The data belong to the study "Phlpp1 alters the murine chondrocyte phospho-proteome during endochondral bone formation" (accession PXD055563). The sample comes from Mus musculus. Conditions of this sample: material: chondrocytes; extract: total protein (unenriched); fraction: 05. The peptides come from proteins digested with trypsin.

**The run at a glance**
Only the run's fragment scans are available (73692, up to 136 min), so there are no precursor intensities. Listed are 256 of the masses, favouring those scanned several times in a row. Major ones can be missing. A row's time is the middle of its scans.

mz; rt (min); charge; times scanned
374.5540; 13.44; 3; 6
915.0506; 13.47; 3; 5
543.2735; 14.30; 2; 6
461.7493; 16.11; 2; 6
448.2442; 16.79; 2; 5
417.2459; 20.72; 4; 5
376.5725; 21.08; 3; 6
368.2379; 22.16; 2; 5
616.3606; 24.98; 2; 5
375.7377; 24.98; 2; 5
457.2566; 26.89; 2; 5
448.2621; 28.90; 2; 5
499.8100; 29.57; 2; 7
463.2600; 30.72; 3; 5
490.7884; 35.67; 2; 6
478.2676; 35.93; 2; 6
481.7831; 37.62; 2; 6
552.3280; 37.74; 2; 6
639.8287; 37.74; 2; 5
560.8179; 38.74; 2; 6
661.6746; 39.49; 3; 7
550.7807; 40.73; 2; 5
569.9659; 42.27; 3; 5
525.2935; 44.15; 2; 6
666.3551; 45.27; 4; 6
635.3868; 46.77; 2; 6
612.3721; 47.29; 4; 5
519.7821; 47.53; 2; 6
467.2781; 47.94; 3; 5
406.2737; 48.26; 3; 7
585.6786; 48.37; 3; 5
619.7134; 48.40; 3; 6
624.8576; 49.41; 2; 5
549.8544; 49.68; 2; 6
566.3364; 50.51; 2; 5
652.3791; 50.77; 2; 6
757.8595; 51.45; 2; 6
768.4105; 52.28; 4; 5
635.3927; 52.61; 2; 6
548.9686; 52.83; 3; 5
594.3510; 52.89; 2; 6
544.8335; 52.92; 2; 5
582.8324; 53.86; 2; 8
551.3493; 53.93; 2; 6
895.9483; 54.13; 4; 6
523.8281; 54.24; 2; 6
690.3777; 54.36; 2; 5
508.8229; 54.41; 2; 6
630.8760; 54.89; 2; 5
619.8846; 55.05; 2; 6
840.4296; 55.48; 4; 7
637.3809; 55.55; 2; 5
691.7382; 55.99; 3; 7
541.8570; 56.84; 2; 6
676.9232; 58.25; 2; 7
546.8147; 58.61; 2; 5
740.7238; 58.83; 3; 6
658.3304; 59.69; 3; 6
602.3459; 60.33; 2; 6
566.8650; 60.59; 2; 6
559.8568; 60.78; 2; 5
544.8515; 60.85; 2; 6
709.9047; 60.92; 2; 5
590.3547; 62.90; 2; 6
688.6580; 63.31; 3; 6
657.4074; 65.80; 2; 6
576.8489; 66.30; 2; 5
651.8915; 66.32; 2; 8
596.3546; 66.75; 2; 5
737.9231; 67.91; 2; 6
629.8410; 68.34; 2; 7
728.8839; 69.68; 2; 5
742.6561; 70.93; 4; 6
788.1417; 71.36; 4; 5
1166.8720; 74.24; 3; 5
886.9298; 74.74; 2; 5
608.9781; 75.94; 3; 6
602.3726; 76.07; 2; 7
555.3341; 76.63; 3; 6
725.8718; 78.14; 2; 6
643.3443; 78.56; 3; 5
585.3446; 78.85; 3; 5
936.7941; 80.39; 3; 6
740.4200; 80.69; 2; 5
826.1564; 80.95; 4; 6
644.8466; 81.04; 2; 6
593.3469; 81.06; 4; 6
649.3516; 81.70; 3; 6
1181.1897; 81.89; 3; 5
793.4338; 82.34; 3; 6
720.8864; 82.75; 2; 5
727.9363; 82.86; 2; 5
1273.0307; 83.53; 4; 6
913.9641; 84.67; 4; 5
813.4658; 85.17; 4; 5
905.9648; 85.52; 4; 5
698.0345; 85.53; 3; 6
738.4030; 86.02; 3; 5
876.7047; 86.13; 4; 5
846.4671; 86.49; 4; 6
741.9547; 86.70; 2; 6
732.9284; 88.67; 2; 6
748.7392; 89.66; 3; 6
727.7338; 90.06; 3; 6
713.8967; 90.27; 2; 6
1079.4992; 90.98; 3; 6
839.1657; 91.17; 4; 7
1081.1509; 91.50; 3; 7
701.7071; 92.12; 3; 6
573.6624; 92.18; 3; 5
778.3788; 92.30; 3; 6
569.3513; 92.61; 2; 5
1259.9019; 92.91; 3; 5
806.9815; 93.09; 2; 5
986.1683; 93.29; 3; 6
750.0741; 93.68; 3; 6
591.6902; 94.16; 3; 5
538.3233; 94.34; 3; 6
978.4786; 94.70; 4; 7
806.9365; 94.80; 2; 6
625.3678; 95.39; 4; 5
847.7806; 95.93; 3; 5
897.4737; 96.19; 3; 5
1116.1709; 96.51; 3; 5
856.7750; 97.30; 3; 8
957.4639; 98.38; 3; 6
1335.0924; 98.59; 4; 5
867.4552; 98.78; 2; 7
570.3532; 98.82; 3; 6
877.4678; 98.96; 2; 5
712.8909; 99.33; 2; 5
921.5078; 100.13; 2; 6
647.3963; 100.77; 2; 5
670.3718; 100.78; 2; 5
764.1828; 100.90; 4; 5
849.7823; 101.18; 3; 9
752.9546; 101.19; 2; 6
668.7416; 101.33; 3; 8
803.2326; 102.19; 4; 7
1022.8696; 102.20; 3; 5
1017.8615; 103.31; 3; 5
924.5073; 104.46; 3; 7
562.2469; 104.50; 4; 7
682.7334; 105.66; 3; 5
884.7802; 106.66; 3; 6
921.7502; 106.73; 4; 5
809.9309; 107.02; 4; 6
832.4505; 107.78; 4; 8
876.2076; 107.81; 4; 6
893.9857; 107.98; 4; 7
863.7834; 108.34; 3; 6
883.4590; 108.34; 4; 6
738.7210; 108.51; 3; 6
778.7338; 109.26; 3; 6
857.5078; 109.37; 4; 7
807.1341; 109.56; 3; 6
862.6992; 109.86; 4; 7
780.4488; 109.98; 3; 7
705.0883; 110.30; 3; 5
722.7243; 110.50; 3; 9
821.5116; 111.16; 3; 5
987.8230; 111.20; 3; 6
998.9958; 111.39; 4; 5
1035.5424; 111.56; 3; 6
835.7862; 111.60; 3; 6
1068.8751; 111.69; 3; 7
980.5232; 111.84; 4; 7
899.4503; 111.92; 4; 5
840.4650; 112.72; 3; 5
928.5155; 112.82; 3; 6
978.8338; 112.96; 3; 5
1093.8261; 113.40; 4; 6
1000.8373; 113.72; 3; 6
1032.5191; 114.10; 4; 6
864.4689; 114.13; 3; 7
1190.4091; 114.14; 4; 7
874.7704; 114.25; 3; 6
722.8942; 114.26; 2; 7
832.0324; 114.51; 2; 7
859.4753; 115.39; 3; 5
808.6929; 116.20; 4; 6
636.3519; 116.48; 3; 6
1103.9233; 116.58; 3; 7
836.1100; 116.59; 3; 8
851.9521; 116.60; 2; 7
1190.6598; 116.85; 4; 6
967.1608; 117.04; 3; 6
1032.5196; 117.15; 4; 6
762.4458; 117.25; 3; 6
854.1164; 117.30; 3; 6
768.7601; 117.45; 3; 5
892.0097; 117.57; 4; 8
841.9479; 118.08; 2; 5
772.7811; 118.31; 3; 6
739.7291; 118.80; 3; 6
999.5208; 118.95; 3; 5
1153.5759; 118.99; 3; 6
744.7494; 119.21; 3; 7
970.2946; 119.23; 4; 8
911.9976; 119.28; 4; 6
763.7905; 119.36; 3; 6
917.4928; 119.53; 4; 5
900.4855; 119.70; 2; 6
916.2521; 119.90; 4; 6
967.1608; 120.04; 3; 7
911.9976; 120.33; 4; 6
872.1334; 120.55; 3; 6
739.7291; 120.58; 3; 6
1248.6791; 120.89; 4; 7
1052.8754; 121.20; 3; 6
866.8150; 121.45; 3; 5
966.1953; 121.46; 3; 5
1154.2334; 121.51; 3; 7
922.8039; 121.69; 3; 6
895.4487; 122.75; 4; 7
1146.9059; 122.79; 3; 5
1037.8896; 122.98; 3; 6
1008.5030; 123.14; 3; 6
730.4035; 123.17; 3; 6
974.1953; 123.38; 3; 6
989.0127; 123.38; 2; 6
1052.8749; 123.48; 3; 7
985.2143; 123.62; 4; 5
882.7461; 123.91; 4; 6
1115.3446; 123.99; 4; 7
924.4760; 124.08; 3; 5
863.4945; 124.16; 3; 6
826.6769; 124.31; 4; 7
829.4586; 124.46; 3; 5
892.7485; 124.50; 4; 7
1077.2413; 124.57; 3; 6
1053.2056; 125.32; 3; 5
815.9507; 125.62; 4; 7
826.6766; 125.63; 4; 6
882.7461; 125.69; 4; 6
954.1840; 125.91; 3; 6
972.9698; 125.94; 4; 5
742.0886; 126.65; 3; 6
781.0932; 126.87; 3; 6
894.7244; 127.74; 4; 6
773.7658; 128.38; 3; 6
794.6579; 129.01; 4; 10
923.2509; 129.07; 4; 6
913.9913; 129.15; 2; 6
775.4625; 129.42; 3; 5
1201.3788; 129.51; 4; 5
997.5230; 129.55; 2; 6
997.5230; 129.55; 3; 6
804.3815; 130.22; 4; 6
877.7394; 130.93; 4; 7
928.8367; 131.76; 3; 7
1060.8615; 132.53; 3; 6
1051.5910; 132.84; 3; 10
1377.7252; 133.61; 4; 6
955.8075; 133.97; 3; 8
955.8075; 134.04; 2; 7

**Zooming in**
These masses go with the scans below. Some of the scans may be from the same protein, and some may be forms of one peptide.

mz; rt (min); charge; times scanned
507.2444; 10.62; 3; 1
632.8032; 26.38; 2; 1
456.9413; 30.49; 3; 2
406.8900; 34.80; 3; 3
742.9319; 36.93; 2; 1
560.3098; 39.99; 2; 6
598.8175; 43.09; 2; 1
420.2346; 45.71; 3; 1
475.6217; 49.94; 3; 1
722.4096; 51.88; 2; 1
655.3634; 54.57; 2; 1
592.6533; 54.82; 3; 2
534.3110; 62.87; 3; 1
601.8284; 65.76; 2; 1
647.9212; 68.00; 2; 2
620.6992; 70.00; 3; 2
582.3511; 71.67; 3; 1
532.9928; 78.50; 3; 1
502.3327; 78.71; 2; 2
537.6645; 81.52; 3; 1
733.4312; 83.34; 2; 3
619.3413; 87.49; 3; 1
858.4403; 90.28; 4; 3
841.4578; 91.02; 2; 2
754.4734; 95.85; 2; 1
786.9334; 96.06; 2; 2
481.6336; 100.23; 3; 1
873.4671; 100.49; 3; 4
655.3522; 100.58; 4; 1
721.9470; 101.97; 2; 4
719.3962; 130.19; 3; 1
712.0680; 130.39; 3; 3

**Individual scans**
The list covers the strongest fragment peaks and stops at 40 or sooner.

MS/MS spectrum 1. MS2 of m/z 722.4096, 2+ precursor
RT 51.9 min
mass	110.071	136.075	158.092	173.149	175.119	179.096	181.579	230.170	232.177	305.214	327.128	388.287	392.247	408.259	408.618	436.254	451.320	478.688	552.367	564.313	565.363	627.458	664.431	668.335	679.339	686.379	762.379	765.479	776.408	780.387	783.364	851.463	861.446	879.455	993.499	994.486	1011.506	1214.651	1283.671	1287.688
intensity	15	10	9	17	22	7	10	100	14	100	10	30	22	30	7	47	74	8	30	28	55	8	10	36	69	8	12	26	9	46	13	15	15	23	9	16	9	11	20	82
Identified fragments:
451.320 → y1 +K[TMTpro]
565.363 → y2 +N
664.431 → y3 +V
765.479 → y4 +T
436.254 → b1 +[TMTpro]-M
564.313 → b2 +Q
679.339 → b3 +D
780.387 → b4 +T
879.455 → b5 +V
993.499 → b6 +N
762.379 → b4-H2O
861.446 → b5-H2O
408.259 → a1
851.463 → a5
305.214 → whole tag
Proposed sequence: [TMTpro]-MQDTVNK[TMTpro] - firm
Source protein: CAP-Gly domain-containing linker protein 1 (Clip1, Q922J3)

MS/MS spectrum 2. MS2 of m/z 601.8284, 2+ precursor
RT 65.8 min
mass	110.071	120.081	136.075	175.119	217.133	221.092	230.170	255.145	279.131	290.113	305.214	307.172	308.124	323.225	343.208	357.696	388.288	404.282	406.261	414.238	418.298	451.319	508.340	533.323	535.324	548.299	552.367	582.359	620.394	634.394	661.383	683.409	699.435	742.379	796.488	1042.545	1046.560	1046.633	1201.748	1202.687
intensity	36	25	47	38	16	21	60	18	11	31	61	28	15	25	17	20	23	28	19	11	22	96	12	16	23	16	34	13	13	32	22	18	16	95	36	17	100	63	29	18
Identified fragments:
175.119 → y1 +R
120.081 → imm(F)
136.075 → imm(Y)
305.214 → whole tag
Proposed sequence: [TMTpro]-AEVFNYR - tentative
Source protein: Armadillo repeat-containing X-linked protein 2 (Armcx2, Q6A058), if the peptide is right

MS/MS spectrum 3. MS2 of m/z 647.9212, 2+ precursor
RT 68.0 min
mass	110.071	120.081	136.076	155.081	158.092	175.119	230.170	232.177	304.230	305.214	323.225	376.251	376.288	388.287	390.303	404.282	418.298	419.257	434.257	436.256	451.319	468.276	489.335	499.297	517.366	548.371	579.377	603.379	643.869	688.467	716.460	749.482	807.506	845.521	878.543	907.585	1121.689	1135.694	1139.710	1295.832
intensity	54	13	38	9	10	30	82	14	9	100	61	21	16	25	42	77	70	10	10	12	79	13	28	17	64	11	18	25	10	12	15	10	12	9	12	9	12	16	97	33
Identified fragments:
451.319 → y1 +K[TMTpro]
579.377 → y2 +Q
749.482 → y4 +GL
418.298 → b1 +[TMTpro]-L
489.335 → b2 +A
603.379 → b4 +GG
716.460 → b5 +L
390.303 → a1
688.467 → a5
305.214 → whole tag
Proposed sequence: [TMTpro]-LAGGLQK[TMTpro] - firm
Source protein: Catenin beta-1 (Ctnnb1, Q02248)

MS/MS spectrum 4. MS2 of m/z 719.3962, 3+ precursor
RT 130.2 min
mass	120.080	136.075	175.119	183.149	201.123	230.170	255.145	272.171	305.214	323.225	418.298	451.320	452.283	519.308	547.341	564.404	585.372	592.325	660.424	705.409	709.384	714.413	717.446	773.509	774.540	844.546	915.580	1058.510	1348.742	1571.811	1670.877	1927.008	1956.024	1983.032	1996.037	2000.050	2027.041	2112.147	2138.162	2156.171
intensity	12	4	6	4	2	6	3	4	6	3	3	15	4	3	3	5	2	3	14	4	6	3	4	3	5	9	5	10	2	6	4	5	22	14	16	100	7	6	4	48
Identified fragments:
175.119 → y1 +R
272.171 → y2 +P
585.372 → y5 +VIT
714.413 → y6 +E
1348.742 → y12
1571.811 → b12
1670.877 → b13 +V
255.145 → y2-NH3
2156.171 → precursor
305.214 → whole tag
Proposed sequence: [TMTpro]-TVSSEAVSLLEEVITPR and a sodium ion in place of a proton (+21.982 Da), position not fixed by the fragments - tentative
Source protein: RNA cytidine acetyltransferase (Nat10, Q8K224), if the peptide is right

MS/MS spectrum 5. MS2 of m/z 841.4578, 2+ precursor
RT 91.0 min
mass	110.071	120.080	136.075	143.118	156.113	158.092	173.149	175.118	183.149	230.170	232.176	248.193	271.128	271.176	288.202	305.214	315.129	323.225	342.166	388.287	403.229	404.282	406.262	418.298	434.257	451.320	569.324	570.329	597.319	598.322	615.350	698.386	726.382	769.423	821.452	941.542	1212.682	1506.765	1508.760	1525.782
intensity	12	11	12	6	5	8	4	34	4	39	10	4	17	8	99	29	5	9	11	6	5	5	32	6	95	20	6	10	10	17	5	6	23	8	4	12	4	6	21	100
Identified fragments: none
Proposed sequence: no confident match

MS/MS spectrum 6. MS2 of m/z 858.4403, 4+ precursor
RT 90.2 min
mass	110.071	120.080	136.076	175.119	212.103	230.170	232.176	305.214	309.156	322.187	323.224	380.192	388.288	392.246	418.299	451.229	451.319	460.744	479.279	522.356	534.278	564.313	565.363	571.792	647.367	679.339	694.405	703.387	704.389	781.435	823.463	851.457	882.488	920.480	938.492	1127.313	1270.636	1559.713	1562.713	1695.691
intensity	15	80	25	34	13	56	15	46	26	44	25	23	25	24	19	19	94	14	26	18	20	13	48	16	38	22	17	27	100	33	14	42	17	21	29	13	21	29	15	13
Identified fragments:
451.319 → y1 +K[TMTpro]
565.363 → y2 +N
694.405 → y3 +E
781.435 → y4 +S
882.488 → y5 +T
392.246 → b1 +[TMTpro]-S
479.279 → b2 +S
647.367 → b4 +PA
704.389 → b5 +G
851.457 → b6 +F
938.492 → b7 +S
1270.636 → b11
920.480 → b7-H2O
823.463 → a6
212.103 → internal NP
309.156 → internal NPP
380.192 → internal PPNA
451.229 → internal PPNAA
564.313 → internal PPNAAI
120.080 → imm(F)
305.214 → whole tag
Proposed sequence: [TMTpro]-SSPAGFSFGAGVNNPPNAAIDTTATSENK[TMTpro] - good
Source protein: Nuclear pore complex protein Nup153 (Nup153, E9Q3G8)

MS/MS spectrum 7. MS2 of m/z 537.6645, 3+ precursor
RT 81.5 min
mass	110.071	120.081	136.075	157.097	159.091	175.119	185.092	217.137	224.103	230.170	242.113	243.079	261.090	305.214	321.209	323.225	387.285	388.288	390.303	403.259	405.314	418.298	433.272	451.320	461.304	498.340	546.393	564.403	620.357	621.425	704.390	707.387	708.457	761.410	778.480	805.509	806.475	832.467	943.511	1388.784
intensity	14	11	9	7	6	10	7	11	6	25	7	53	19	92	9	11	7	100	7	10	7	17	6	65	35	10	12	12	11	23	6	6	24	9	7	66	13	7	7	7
Identified fragments:
451.320 → y1 +K[TMTpro]
564.403 → y2 +L
621.425 → y3 +G
708.457 → y4 +S
805.509 → y5 +P
403.259 → y5^2+
261.090 → b2 +[Acetyl]-SM
806.475 → b4 +LK[TMTpro]
546.393 → y2-H2O
243.079 → b2-H2O
778.480 → a4
224.103 → internal PSG-H2O
242.113 → internal PSG
305.214 → whole tag
Proposed sequence: [Acetyl]-SMLK[TMTpro]PSGLK[TMTpro] - firm
Source protein: CAP-Gly domain-containing linker protein 1 (Clip1, Q922J3)

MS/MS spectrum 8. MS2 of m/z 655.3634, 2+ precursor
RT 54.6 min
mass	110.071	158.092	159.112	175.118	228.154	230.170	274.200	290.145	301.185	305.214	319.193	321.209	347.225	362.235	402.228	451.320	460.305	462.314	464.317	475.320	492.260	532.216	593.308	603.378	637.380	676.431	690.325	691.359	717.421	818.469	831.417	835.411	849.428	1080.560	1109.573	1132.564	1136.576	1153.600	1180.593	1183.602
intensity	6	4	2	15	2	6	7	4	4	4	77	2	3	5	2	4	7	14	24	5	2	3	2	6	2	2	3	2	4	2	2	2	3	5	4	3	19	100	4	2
Identified fragments:
175.118 → y1 +R
492.260 → y4 +MSV
593.308 → y5 +T
835.411 → y7 +QN
362.235 → b1 +[TMTpro]-G
475.320 → b2 +L
603.378 → b3 +Q
717.421 → b4 +N
818.469 → b5 +T
158.092 → y1-NH3
690.325 → y6-NH3
305.214 → whole tag
Proposed sequence: [TMTpro]-GLQNTMSVR - good
Source protein: WD repeat domain 36 (Wdr36, Q3TAQ9)

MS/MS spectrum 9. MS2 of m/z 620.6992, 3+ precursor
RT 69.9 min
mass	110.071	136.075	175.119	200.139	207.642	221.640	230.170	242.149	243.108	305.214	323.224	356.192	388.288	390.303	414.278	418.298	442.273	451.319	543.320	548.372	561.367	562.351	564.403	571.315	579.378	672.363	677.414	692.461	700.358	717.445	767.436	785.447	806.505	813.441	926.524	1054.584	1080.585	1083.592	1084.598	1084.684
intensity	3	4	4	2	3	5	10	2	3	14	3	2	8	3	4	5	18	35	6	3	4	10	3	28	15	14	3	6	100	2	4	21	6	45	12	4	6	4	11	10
Identified fragments:
451.319 → y1 +K[TMTpro]
579.378 → y2 +Q
692.461 → y3 +L
806.505 → y4 +N
442.273 → b1 +[TMTpro]-H
221.640 → b1^2+
571.315 → b2 +E
700.358 → b3 +E
813.441 → b4 +I
926.524 → b5 +L
1054.584 → b6 +Q
561.367 → y2-H2O
562.351 → y2-NH3
414.278 → a1
543.320 → a2
672.363 → a3
785.447 → a4
242.149 → internal LQ
243.108 → internal QN
356.192 → internal LQN
110.071 → imm(H)
305.214 → whole tag
Proposed sequence: [TMTpro]-HEEILQNLQK[TMTpro] - firm
Source protein: CAP-Gly domain-containing linker protein 1 (Clip1, Q922J3)

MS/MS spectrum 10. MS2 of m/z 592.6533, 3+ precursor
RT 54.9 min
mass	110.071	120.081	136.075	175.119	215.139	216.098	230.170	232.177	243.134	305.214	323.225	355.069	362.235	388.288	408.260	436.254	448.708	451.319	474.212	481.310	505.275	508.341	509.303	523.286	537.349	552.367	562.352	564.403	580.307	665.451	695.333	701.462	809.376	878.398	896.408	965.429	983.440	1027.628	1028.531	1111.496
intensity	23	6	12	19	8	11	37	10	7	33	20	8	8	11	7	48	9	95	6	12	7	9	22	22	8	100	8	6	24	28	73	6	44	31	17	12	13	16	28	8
Identified fragments:
451.319 → y1 +K[TMTpro]
552.367 → y2 +T
665.451 → y3 +L
436.254 → b1 +[TMTpro]-M
523.286 → b2 +S
580.307 → b3 +G
695.333 → b4 +D
809.376 → b5 +N
896.408 → b6 +S
983.440 → b7 +S
1111.496 → b8 +Q
505.275 → b2-H2O
878.398 → b6-H2O
965.429 → b7-H2O
408.260 → a1
215.139 → internal LT
216.098 → internal SQ
305.214 → whole tag
Proposed sequence: [TMTpro]-MSGDNSSQLTK[TMTpro] - firm
Source protein: CAP-Gly domain-containing linker protein 1 (Clip1, Q922J3)

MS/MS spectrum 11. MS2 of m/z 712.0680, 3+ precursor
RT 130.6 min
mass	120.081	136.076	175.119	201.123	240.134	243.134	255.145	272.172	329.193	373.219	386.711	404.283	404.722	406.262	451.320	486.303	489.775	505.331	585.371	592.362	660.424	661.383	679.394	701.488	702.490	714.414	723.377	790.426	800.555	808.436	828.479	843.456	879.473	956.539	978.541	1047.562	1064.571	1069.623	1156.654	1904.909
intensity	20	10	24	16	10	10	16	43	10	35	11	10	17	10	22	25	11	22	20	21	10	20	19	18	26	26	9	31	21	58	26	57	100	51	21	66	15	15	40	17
Identified fragments:
175.119 → y1 +R
272.172 → y2 +P
373.219 → y3 +T
486.303 → y4 +I
585.371 → y5 +V
714.414 → y6 +E
843.456 → y7 +E
956.539 → y8 +L
1069.623 → y9 +L
1156.654 → y10 +S
406.262 → b1 +[TMTpro]-T
505.331 → b2 +V
592.362 → b3 +S
679.394 → b4 +S
808.436 → b5 +E
879.473 → b6 +A
978.541 → b7 +V
255.145 → y2-NH3
661.383 → b4-H2O
790.426 → b5-H2O
1047.562 → b8-H2O
201.123 → internal SL
243.134 → internal LE
Proposed sequence: [TMTpro]-TVSSEAVSLLEEVITPR - firm
Source protein: RNA cytidine acetyltransferase (Nat10, Q8K224)

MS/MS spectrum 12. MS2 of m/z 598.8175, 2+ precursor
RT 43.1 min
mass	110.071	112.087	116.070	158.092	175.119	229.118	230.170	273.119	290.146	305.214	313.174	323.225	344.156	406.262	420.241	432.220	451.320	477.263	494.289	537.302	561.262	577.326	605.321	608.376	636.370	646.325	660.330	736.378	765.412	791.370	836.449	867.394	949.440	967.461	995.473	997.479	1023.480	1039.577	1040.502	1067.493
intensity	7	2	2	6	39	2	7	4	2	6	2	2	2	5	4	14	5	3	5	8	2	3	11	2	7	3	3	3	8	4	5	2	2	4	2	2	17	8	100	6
Identified fragments:
175.119 → y1 +R
290.146 → y2 +D
432.220 → y4 +AA
561.262 → y5 +E
660.330 → y6 +V
791.370 → y7 +M
406.262 → b1 +[TMTpro]-T
537.302 → b2 +M
636.370 → b3 +V
765.412 → b4 +E
836.449 → b5 +A
158.092 → y1-NH3
273.119 → y2-NH3
344.156 → y3-NH3
608.376 → a3
112.087 → imm(R-NH3)
305.214 → whole tag
Proposed sequence: [TMTpro]-TMVEAADR - firm
Source protein: CAP-Gly domain-containing linker protein 1 (Clip1, Q922J3)

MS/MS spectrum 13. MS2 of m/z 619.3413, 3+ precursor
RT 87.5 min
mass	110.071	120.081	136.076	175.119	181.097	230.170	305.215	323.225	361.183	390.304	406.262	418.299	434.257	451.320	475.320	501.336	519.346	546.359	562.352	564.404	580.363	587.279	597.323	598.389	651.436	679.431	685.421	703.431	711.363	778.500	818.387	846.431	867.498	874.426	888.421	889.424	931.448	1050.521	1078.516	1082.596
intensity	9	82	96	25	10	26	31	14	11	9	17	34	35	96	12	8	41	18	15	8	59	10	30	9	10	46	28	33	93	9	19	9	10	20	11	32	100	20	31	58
Identified fragments:
451.320 → y1 +K[TMTpro]
580.363 → y2 +E
679.431 → y3 +V
778.500 → y4 +V
434.257 → b1 +[TMTpro]-E
597.323 → b2 +Y
711.363 → b3 +N
874.426 → b4 +Y
931.448 → b5 +G
1078.516 → b6 +F
562.352 → y2-H2O
406.262 → a1
846.431 → a4
1050.521 → a6
120.081 → imm(F)
136.076 → imm(Y)
305.215 → whole tag
Proposed sequence: [TMTpro]-EYNYGFVVEK[TMTpro] - firm
Source protein: Multivesicular body subunit 12A (Mvb12a, Q78HU3)

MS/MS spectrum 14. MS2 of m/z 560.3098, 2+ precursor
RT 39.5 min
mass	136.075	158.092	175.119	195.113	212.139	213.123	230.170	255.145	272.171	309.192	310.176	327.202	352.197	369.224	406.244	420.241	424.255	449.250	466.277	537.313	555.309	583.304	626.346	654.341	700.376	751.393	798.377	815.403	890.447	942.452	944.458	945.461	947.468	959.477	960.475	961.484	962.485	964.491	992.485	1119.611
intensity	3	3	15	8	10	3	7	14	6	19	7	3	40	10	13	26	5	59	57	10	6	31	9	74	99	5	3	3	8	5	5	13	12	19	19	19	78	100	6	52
Identified fragments:
175.119 → y1 +R
272.171 → y2 +P
369.224 → y3 +P
466.277 → y4 +P
537.313 → y5 +A
700.376 → y6 +Y
420.241 → b1 +[TMTpro]-D
583.304 → b2 +Y
654.341 → b3 +A
751.393 → b4 +P
158.092 → y1-NH3
255.145 → y2-NH3
352.197 → y3-NH3
449.250 → y4-NH3
555.309 → a2
626.346 → a3
1119.611 → precursor
195.113 → internal PP
136.075 → imm(Y)
Proposed sequence: [TMTpro]-DYAPPPR - firm
Source protein: RNA binding motif protein, X-linked-like-1 (Rbmxl1, Q91VM5) (or a close relative)

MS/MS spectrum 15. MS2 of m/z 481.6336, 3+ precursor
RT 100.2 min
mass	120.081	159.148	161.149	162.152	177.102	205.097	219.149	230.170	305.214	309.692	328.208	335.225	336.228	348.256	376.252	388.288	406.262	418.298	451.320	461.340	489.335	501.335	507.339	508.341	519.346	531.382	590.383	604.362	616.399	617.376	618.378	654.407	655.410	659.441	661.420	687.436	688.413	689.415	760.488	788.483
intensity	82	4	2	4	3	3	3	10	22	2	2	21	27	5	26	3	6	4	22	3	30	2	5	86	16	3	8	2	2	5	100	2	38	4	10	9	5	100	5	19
Identified fragments:
451.320 → y1 +K[TMTpro]
508.341 → y2 +G
655.410 → y3 +F
328.208 → y3^2+
376.252 → b1 +[TMTpro]-A
489.335 → b2 +L
618.378 → b3 +E
689.415 → b4 +A
788.483 → b5 +V
348.256 → a1
461.340 → a2
590.383 → a3
661.420 → a4
760.488 → a5
177.102 → internal FG-CO
205.097 → internal FG
120.081 → imm(F)
305.214 → whole tag
Proposed sequence: [TMTpro]-ALEAVFGK[TMTpro] - firm
Source protein: RNA binding motif protein, X-linked-like-1 (Rbmxl1, Q91VM5) (or a close relative)

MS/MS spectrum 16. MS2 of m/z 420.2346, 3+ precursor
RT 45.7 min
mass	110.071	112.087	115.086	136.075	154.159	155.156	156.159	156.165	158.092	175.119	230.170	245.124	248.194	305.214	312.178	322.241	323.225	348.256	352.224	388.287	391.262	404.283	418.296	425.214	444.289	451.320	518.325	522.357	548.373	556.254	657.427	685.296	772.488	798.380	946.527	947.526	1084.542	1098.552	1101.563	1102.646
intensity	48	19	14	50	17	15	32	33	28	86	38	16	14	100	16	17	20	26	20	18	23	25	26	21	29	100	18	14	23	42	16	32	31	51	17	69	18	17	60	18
Identified fragments:
175.119 → y1 +R
425.214 → y3 +YS
556.254 → y4 +M
685.296 → y5 +E
798.380 → y6 +L
352.224 → b3^2+ +[TMTpro]-RLE
158.092 → y1-NH3
245.124 → y2-NH3
112.087 → imm(R-NH3)
136.075 → imm(Y)
305.214 → whole tag
Proposed sequence: [TMTpro]-RLEMYSR - firm
Source protein: RNA cytidine acetyltransferase (Nat10, Q8K224)

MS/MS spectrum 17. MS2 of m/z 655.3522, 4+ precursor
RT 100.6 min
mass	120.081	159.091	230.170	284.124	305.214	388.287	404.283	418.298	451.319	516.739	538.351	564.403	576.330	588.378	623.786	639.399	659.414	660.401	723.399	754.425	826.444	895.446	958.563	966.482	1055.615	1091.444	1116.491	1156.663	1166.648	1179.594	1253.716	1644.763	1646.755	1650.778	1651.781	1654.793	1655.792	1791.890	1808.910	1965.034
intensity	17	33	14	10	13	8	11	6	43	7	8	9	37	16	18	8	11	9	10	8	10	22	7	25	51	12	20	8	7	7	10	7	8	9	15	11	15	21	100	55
Identified fragments:
451.319 → y1 +K[TMTpro]
588.378 → y2 +H
659.414 → y3 +A
958.563 → y6 +GEI
1055.615 → y7 +P
1156.663 → y8 +T
1253.716 → y9 +P
404.283 → b1 +[TMTpro]-V
576.330 → b3 +GD
723.399 → b4 +F
895.446 → b6 +GD
966.482 → b7 +A
1179.594 → b9 +VN
284.124 → internal PGE
120.081 → imm(F)
159.091 → imm(W)
305.214 → whole tag
Proposed sequence: [TMTpro]-VGDFGDAVNWPTPGEIAHK[TMTpro] - firm
Source protein: La-related protein 1 (Larp1, Q6ZQ58)

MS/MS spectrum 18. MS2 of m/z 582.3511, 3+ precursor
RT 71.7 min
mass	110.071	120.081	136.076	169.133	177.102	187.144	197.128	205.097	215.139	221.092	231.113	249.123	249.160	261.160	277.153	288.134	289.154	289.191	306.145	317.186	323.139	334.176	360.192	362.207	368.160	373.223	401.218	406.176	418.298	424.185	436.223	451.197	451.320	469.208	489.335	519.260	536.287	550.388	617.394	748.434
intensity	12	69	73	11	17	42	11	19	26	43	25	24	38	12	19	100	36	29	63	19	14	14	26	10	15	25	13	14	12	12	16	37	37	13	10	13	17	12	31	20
Identified fragments:
451.320 → y1 +K[TMTpro]
550.388 → y2 +V
418.298 → b1 +[TMTpro]-I
489.335 → b2 +A
617.394 → b3 +Q
748.434 → b4 +M
110.071 → imm(H)
Proposed sequence: [TMTpro]-IAQMVPNHVK[TMTpro] - good
Source protein: Epoxide hydrolase 1 (Ephx1, Q9D379)

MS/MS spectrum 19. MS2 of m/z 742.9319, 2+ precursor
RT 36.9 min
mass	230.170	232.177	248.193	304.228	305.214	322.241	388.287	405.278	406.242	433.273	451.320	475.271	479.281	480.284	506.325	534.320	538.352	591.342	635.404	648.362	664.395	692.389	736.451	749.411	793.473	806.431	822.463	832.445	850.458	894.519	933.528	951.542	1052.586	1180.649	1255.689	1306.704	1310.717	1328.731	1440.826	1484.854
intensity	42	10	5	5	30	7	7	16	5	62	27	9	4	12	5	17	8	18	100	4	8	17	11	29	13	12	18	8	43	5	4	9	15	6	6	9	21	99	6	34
Identified fragments:
451.320 → y1 +K[TMTpro]
538.352 → y2 +S
635.404 → y3 +P
736.451 → y4 +T
793.473 → y5 +G
894.519 → y6 +T
951.542 → y7 +G
1052.586 → y8 +T
433.273 → b1 +[TMTpro]-Q
534.320 → b2 +T
591.342 → b3 +G
692.389 → b4 +T
749.411 → b5 +G
850.458 → b6 +T
933.528 → y7-H2O
832.445 → b6-H2O
405.278 → a1
506.325 → a2
664.395 → a4
822.463 → a6
1484.854 → precursor
305.214 → whole tag
Proposed sequence: [TMTpro]-QTGTGTPSK[TMTpro] - firm
Source protein: Nuclear pore complex protein Nup153 (Nup153, E9Q3G8)

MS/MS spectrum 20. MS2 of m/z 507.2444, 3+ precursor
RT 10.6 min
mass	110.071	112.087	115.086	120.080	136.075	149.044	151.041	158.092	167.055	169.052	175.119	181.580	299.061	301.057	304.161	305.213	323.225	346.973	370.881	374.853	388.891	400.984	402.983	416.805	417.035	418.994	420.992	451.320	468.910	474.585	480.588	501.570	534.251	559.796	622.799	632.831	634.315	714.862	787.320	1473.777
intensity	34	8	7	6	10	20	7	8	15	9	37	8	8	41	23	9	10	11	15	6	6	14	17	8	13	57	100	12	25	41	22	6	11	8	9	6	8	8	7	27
Identified fragments: none
Proposed sequence: unassigned

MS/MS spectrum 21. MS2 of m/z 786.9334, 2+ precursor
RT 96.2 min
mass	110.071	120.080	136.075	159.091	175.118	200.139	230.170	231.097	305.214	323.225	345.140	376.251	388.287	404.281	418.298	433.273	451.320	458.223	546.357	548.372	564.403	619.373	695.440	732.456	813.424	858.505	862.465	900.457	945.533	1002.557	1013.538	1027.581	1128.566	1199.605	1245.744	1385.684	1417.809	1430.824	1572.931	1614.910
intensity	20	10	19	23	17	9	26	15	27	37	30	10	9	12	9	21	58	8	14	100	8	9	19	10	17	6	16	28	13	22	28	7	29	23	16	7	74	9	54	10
Identified fragments:
451.320 → y1 +K[TMTpro]
548.372 → y2 +P
695.440 → y3 +F
858.505 → y4 +Y
945.533 → y5 +S
1002.557 → y6 +G
231.097 → b2 +TE
345.140 → b3 +N
458.223 → b4 +L
120.080 → imm(F)
136.075 → imm(Y)
305.214 → whole tag
Proposed sequence: TENLLGSYFPK[TMTpro] - firm
Source protein: Proteasome activator complex subunit 1 (Psme1, P97371)

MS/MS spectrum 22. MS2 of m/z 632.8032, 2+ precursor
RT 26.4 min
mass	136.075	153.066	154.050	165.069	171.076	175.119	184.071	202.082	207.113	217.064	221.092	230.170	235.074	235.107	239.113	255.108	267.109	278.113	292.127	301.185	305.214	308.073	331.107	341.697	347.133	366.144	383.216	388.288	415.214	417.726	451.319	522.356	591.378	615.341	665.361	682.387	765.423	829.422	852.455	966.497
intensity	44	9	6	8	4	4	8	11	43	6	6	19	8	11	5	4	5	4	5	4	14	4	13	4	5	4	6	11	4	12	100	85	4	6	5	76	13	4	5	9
Identified fragments:
451.319 → y1 +K[TMTpro]
522.356 → y2 +A
682.387 → y3 +C[Carbamidomethyl]
829.422 → y4 +M[Oxidation]
415.214 → y4^2+
235.107 → b2 +AY
292.127 → b3 +G
665.361 → y3-NH3
765.423 → y4-CH4SO
383.216 → y4-CH4SO^2+
852.455 → y5-CH4SO
966.497 → y7-CH4SO
207.113 → a2
184.071 → internal GGS-H2O
202.082 → internal GGS
217.064 → internal SM[Oxidation]-H2O
221.092 → internal YG
235.074 → internal SM[Oxidation]
278.113 → internal YGG
308.073 → internal M[Oxidation]C[Carbamidomethyl]
136.075 → imm(Y)
305.214 → whole tag
Proposed sequence: AYGGSM[Oxidation]C[Carbamidomethyl]AK[TMTpro] - firm
Source protein: Large ribosomal subunit protein eL34 (Rpl34, Q9D1R9)

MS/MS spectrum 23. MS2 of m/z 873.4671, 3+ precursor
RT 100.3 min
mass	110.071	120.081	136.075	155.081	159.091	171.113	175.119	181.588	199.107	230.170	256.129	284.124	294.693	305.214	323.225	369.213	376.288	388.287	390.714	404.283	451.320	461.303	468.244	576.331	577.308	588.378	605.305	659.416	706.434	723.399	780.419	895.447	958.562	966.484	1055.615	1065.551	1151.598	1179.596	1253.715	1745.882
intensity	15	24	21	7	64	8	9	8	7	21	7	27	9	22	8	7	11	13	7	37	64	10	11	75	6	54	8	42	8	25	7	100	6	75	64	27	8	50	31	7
Same neutral mass as scan 17, in a different charge state and at about the same time. Shared peaks include scan 17's b7, b9, y1, y2, y3, y6, y7 and y9.
Identified fragments:
451.320 → y1 +K[TMTpro]
588.378 → y2 +H
294.693 → y2^2+
659.416 → y3 +A
958.562 → y6 +GEI
1055.615 → y7 +P
1253.715 → y9 +PT
404.283 → b1 +[TMTpro]-V
461.303 → b2 +G
576.331 → b3 +D
723.399 → b4 +F
780.419 → b5 +G
895.447 → b6 +D
966.484 → b7 +A
1065.551 → b8 +V
1179.596 → b9 +N
376.288 → a1
1151.598 → a9
155.081 → internal PG
171.113 → internal AV
199.107 → internal PT
256.129 → internal TPG
284.124 → internal PGE
468.244 → internal PGEIA
605.305 → internal PGEIAH
110.071 → imm(H)
120.081 → imm(F)
159.091 → imm(W)
305.214 → whole tag
Proposed sequence: [TMTpro]-VGDFGDAVNWPTPGEIAHK[TMTpro] - firm
Source protein: La-related protein 1 (Larp1, Q6ZQ58)

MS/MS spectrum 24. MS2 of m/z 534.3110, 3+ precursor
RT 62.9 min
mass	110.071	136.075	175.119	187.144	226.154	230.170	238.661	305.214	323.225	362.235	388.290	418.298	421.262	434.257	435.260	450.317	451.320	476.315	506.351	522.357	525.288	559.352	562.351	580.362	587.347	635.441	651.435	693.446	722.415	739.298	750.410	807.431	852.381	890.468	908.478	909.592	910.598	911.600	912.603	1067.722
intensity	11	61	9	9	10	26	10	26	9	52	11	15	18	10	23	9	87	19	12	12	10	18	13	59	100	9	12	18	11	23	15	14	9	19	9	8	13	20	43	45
Identified fragments:
451.320 → y1 +K[TMTpro]
580.362 → y2 +E
693.446 → y3 +L
362.235 → b1 +[TMTpro]-G
587.347 → b3 +PQ
750.410 → b4 +Y
807.431 → b5 +G
908.478 → b6 +T
562.351 → y2-H2O
890.468 → b6-H2O
559.352 → a3
722.415 → a4
136.075 → imm(Y)
305.214 → whole tag
Proposed sequence: [TMTpro]-GPQYGTLEK[TMTpro] - firm
Source protein: Protein kinase C and casein kinase II substrate protein 3 (Pacsin3, Q99JB8)

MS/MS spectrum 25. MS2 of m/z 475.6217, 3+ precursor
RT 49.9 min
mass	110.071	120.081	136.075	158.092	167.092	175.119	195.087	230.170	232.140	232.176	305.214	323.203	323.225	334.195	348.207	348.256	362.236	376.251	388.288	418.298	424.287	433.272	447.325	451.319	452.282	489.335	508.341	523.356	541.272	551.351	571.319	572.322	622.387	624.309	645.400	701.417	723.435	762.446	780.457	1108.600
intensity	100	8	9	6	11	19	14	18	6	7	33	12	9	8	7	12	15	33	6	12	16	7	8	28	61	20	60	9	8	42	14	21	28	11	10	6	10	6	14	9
Identified fragments:
451.319 → y1 +K[TMTpro]
508.341 → y2 +G
645.400 → y3 +H
323.203 → y3^2+
452.282 → b1 +[TMTpro]-F
551.351 → b2 +V
622.387 → b3 +A
723.435 → b4 +T
780.457 → b5 +G
762.446 → b5-H2O
424.287 → a1
523.356 → a2
167.092 → internal GH-CO
195.087 → internal GH
110.071 → imm(H)
120.081 → imm(F)
305.214 → whole tag
Proposed sequence: [TMTpro]-FVATGHGK[TMTpro] - firm
Source protein: Lymphocyte-specific protein 1 (Lsp1, P19973)

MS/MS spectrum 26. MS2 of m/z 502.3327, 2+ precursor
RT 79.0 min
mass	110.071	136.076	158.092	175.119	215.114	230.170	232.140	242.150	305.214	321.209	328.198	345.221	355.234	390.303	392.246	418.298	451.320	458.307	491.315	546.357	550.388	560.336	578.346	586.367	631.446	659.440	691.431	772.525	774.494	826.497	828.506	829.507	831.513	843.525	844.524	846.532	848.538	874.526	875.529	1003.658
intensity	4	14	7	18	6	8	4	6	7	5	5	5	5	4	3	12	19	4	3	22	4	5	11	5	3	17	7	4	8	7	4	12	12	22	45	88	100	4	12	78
Identified fragments:
175.119 → y1 +R
232.140 → y2 +G
345.221 → y3 +I
458.307 → y4 +L
586.367 → y6 +AG
418.298 → b1 +[TMTpro]-L
546.357 → b3 +AG
659.440 → b4 +L
772.525 → b5 +I
158.092 → y1-NH3
215.114 → y2-NH3
328.198 → y3-NH3
390.303 → a1
631.446 → a4
1003.658 → precursor
305.214 → whole tag
Proposed sequence: [TMTpro]-LAGLIGR - tentative; or [TMTpro]-LAGLLGR - tentative
Source protein: Bone morphogenetic protein 7 (Bmp7, P23359) (or a close relative)

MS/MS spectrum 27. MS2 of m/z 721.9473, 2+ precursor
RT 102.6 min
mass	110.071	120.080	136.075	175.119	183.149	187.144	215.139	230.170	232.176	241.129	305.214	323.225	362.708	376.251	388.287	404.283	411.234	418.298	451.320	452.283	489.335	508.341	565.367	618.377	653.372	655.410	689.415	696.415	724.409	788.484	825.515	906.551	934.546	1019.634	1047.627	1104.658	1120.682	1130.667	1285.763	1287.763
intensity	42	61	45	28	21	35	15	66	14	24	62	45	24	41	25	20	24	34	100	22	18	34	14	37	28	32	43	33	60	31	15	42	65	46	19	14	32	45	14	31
Same neutral mass as scan 15, in a different charge state, but 2 min later. Recurring here: that scan's b1, b2, b3, b4, b5, y1, y2 and y3.
Identified fragments:
451.320 → y1 +K[TMTpro]
508.341 → y2 +G
655.410 → y3 +F
825.515 → y5 +AV
376.251 → b1 +[TMTpro]-A
489.335 → b2 +L
618.377 → b3 +E
689.415 → b4 +A
788.484 → b5 +V
120.080 → imm(F)
305.214 → whole tag
Proposed sequence: [TMTpro]-ALEAVFGK[TMTpro] - firm
Source protein: RNA binding motif protein, X-linked-like-1 (Rbmxl1, Q91VM5) (or a close relative)

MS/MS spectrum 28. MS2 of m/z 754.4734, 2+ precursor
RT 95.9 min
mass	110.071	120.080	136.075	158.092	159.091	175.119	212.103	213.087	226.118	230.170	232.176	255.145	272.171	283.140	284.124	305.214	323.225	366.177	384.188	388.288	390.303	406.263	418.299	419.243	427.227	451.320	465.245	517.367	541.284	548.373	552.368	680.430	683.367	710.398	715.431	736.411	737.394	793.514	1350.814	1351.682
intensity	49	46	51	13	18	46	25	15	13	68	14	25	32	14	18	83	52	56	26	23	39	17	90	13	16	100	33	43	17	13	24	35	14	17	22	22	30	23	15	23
Identified fragments:
451.320 → y1 +K[TMTpro]
552.368 → y2 +T
715.431 → y3 +Y
418.299 → b1 +[TMTpro]-I
517.367 → b2 +V
680.430 → b3 +Y
793.514 → b4 +L
390.303 → a1
136.075 → imm(Y)
305.214 → whole tag
Proposed sequence: [TMTpro]-IVYLYTK[TMTpro] - firm
Source protein: Large ribosomal subunit protein eL34 (Rpl34, Q9D1R9)

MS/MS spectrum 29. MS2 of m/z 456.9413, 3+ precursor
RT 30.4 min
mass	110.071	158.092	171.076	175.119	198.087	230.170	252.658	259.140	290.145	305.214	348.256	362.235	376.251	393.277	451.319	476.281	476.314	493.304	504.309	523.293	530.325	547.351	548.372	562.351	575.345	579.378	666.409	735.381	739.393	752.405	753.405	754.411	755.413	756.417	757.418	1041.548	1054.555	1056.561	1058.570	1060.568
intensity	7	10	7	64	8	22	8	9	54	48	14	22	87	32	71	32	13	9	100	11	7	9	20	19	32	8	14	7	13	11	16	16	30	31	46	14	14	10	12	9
Identified fragments:
451.319 → y1 +K[TMTpro]
579.378 → y2 +Q
666.409 → y3 +S
376.251 → b1 +[TMTpro]-A
504.309 → b2 +Q
575.345 → b3 +A
562.351 → y2-NH3
348.256 → a1
476.314 → a2
547.351 → a3
305.214 → whole tag
Proposed sequence: [TMTpro]-AQAQSQK[TMTpro] - firm
Source protein: Large ribosomal subunit protein eL34 (Rpl34, Q9D1R9) (or a close relative)

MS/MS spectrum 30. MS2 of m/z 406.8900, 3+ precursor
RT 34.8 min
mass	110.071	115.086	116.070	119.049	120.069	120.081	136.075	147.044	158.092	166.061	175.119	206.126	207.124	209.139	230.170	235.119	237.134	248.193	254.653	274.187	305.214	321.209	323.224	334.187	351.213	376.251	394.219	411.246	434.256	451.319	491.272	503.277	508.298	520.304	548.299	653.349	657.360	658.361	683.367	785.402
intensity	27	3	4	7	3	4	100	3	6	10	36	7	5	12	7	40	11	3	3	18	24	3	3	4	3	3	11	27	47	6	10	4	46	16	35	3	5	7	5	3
Identified fragments:
175.119 → y1 +R
274.187 → y2 +V
411.246 → y3 +H
206.126 → y3^2+
508.298 → y4 +P
254.653 → y4^2+
785.402 → y6 +NY
434.256 → b1 +[TMTpro]-E
548.299 → b2 +N
158.092 → y1-NH3
394.219 → y3-NH3
491.272 → y4-NH3
520.304 → a2
683.367 → a3
207.124 → internal PH-CO
209.139 → internal HV-CO
235.119 → internal PH
237.134 → internal HV
334.187 → internal PHV
110.071 → imm(H)
136.075 → imm(Y)
305.214 → whole tag
Proposed sequence: [TMTpro]-ENYPHVR - firm
Source protein: Perilipin-3 (Plin3, Q9DBG5)

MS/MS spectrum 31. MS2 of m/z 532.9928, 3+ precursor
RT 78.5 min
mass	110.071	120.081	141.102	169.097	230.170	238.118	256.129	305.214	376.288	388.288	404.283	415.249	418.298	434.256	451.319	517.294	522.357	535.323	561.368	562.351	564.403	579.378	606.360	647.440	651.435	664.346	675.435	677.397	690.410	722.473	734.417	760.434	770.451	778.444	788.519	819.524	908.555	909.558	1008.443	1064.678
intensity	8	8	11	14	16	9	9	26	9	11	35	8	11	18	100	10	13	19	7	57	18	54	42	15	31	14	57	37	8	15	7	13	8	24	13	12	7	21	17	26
Identified fragments:
451.319 → y1 +K[TMTpro]
564.403 → y2 +L
651.435 → y3 +S
722.473 → y4 +A
819.524 → y5 +P
404.283 → b1 +[TMTpro]-V
535.323 → b2 +M
606.360 → b3 +A
677.397 → b4 +A
778.444 → b5 +T
760.434 → b5-H2O
376.288 → a1
141.102 → internal PA-CO
169.097 → internal PA
238.118 → internal PAS-H2O
256.129 → internal PAS
305.214 → whole tag
Proposed sequence: [TMTpro]-VMAATPASLK[TMTpro] - firm
Source protein: CAP-Gly domain-containing linker protein 1 (Clip1, Q922J3)
Probably mixed in: [TMTpro]-VTGIITQGAK[TMTpro], charge 3, m/z 532.67; its peaks: y2 522.357, b3 562.351, y3 579.378, b4 675.435, b5 788.519

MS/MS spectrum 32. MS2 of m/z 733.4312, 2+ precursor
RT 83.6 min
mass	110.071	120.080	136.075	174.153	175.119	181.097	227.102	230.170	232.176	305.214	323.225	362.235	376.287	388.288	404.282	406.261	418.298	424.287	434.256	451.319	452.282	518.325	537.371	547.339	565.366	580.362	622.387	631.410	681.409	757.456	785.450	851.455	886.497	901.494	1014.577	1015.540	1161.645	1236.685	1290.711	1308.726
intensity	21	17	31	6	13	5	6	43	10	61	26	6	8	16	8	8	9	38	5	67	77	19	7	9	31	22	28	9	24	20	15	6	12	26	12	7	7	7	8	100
Identified fragments:
451.319 → y1 +K[TMTpro]
580.362 → y2 +E
681.409 → y3 +T
901.494 → y5 +GY
1014.577 → y6 +L
452.282 → b1 +[TMTpro]-F
565.366 → b2 +L
622.387 → b3 +G
785.450 → b4 +Y
886.497 → b5 +T
1015.540 → b6 +E
424.287 → a1
537.371 → a2
757.456 → a4
120.080 → imm(F)
136.075 → imm(Y)
305.214 → whole tag
Proposed sequence: [TMTpro]-FLGYTEK[TMTpro] - firm
Source protein: Epoxide hydrolase 1 (Ephx1, Q9D379)

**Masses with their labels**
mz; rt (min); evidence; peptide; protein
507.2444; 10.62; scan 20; unknown; -
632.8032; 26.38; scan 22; AYGGSM[Oxidation]C[Carbamidomethyl]AK[TMTpro]; Rpl34
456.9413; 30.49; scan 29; [TMTpro]-AQAQSQK[TMTpro]; Rpl34 (or a close relative)
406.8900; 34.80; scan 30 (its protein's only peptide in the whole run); [TMTpro]-ENYPHVR; Plin3 (rests on one peptide)
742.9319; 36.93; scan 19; [TMTpro]-QTGTGTPSK[TMTpro]; Nup153
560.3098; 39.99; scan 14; [TMTpro]-DYAPPPR; Rbmxl1 (or a close relative)
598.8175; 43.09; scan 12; [TMTpro]-TMVEAADR; Clip1
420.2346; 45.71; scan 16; [TMTpro]-RLEMYSR; Nat10
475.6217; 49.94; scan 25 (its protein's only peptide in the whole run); [TMTpro]-FVATGHGK[TMTpro]; Lsp1 (rests on one peptide)
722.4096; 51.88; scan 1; [TMTpro]-MQDTVNK[TMTpro]; Clip1
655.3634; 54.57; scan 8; [TMTpro]-GLQNTMSVR; Wdr36
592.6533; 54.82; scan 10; [TMTpro]-MSGDNSSQLTK[TMTpro]; Clip1
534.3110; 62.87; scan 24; [TMTpro]-GPQYGTLEK[TMTpro]; Pacsin3
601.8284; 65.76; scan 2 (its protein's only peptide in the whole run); [TMTpro]-AEVFNYR (uncertain); Armcx2, if the peptide is right (rests on one peptide)
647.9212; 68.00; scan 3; [TMTpro]-LAGGLQK[TMTpro]; Ctnnb1
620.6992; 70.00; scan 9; [TMTpro]-HEEILQNLQK[TMTpro]; Clip1
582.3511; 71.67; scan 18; [TMTpro]-IAQMVPNHVK[TMTpro]; Ephx1
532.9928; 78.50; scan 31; [TMTpro]-VMAATPASLK[TMTpro]; Clip1
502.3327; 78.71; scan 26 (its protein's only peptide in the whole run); [TMTpro]-LAGLIGR (I or L uncertain); Bmp7 (or a close relative) (rests on one peptide)
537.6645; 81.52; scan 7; [Acetyl]-SMLK[TMTpro]PSGLK[TMTpro]; Clip1
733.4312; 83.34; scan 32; [TMTpro]-FLGYTEK[TMTpro]; Ephx1
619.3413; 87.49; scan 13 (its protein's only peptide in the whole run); [TMTpro]-EYNYGFVVEK[TMTpro]; Mvb12a (rests on one peptide)
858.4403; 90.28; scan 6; [TMTpro]-SSPAGFSFGAGVNNPPNAAIDTTATSENK[TMTpro]; Nup153
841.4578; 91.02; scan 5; unknown; -
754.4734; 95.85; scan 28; [TMTpro]-IVYLYTK[TMTpro]; Rpl34
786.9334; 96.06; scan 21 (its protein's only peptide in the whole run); TENLLGSYFPK[TMTpro]; Psme1 (rests on one peptide)
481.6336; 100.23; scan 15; [TMTpro]-ALEAVFGK[TMTpro]; Rbmxl1 (or a close relative)
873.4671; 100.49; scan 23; [TMTpro]-VGDFGDAVNWPTPGEIAHK[TMTpro]; Larp1
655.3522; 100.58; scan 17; [TMTpro]-VGDFGDAVNWPTPGEIAHK[TMTpro]; Larp1
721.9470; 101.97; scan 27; [TMTpro]-ALEAVFGK[TMTpro]; Rbmxl1 (or a close relative)
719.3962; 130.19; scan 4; [TMTpro]-TVSSEAVSLLEEVITPR + a sodium ion in place of a proton (+21.982 Da) (site open) (only a guess); Nat10, if the peptide is right
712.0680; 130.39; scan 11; [TMTpro]-TVSSEAVSLLEEVITPR; Nat10

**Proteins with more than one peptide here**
- Scans 1, 7, 9, 10, 12 and 31: 6 peptides of CAP-Gly domain-containing linker protein 1 (Clip1, Q922J3). These scans cover residues 2-10, 298-307, 414-421, 827-833, 889-899 and 993-1002 of its 1391 residues.
- Scans 6 and 19: 2 peptides of Nuclear pore complex protein Nup153 (Nup153, E9Q3G8). These scans cover residues 690-698 and 1006-1034 of its 1462 residues.
- Scans 11 and 16: 2 peptides of RNA cytidine acetyltransferase (Nat10, Q8K224). These scans cover residues 672-688 and 824-830 of its 1024 residues. Scan 4 may belong here too.
- Scans 14, 15 and 27: 2 peptides of RNA binding motif protein, X-linked-like-1 (Rbmxl1, Q91VM5). These scans cover residues 23-30 and 230-236 of its 388 residues. Each could also come from a close relative.
- Scans 18 and 32: 2 peptides of Epoxide hydrolase 1 (Ephx1, Q9D379). These scans cover residues 235-244 and 271-277 of its 455 residues.
- Scans 22, 28 and 29: 3 peptides of Large ribosomal subunit protein eL34 (Rpl34, Q9D1R9). These scans cover residues 30-36, 77-85 and 109-115 of its 117 residues. 1 of the peptides could also come from a close relative.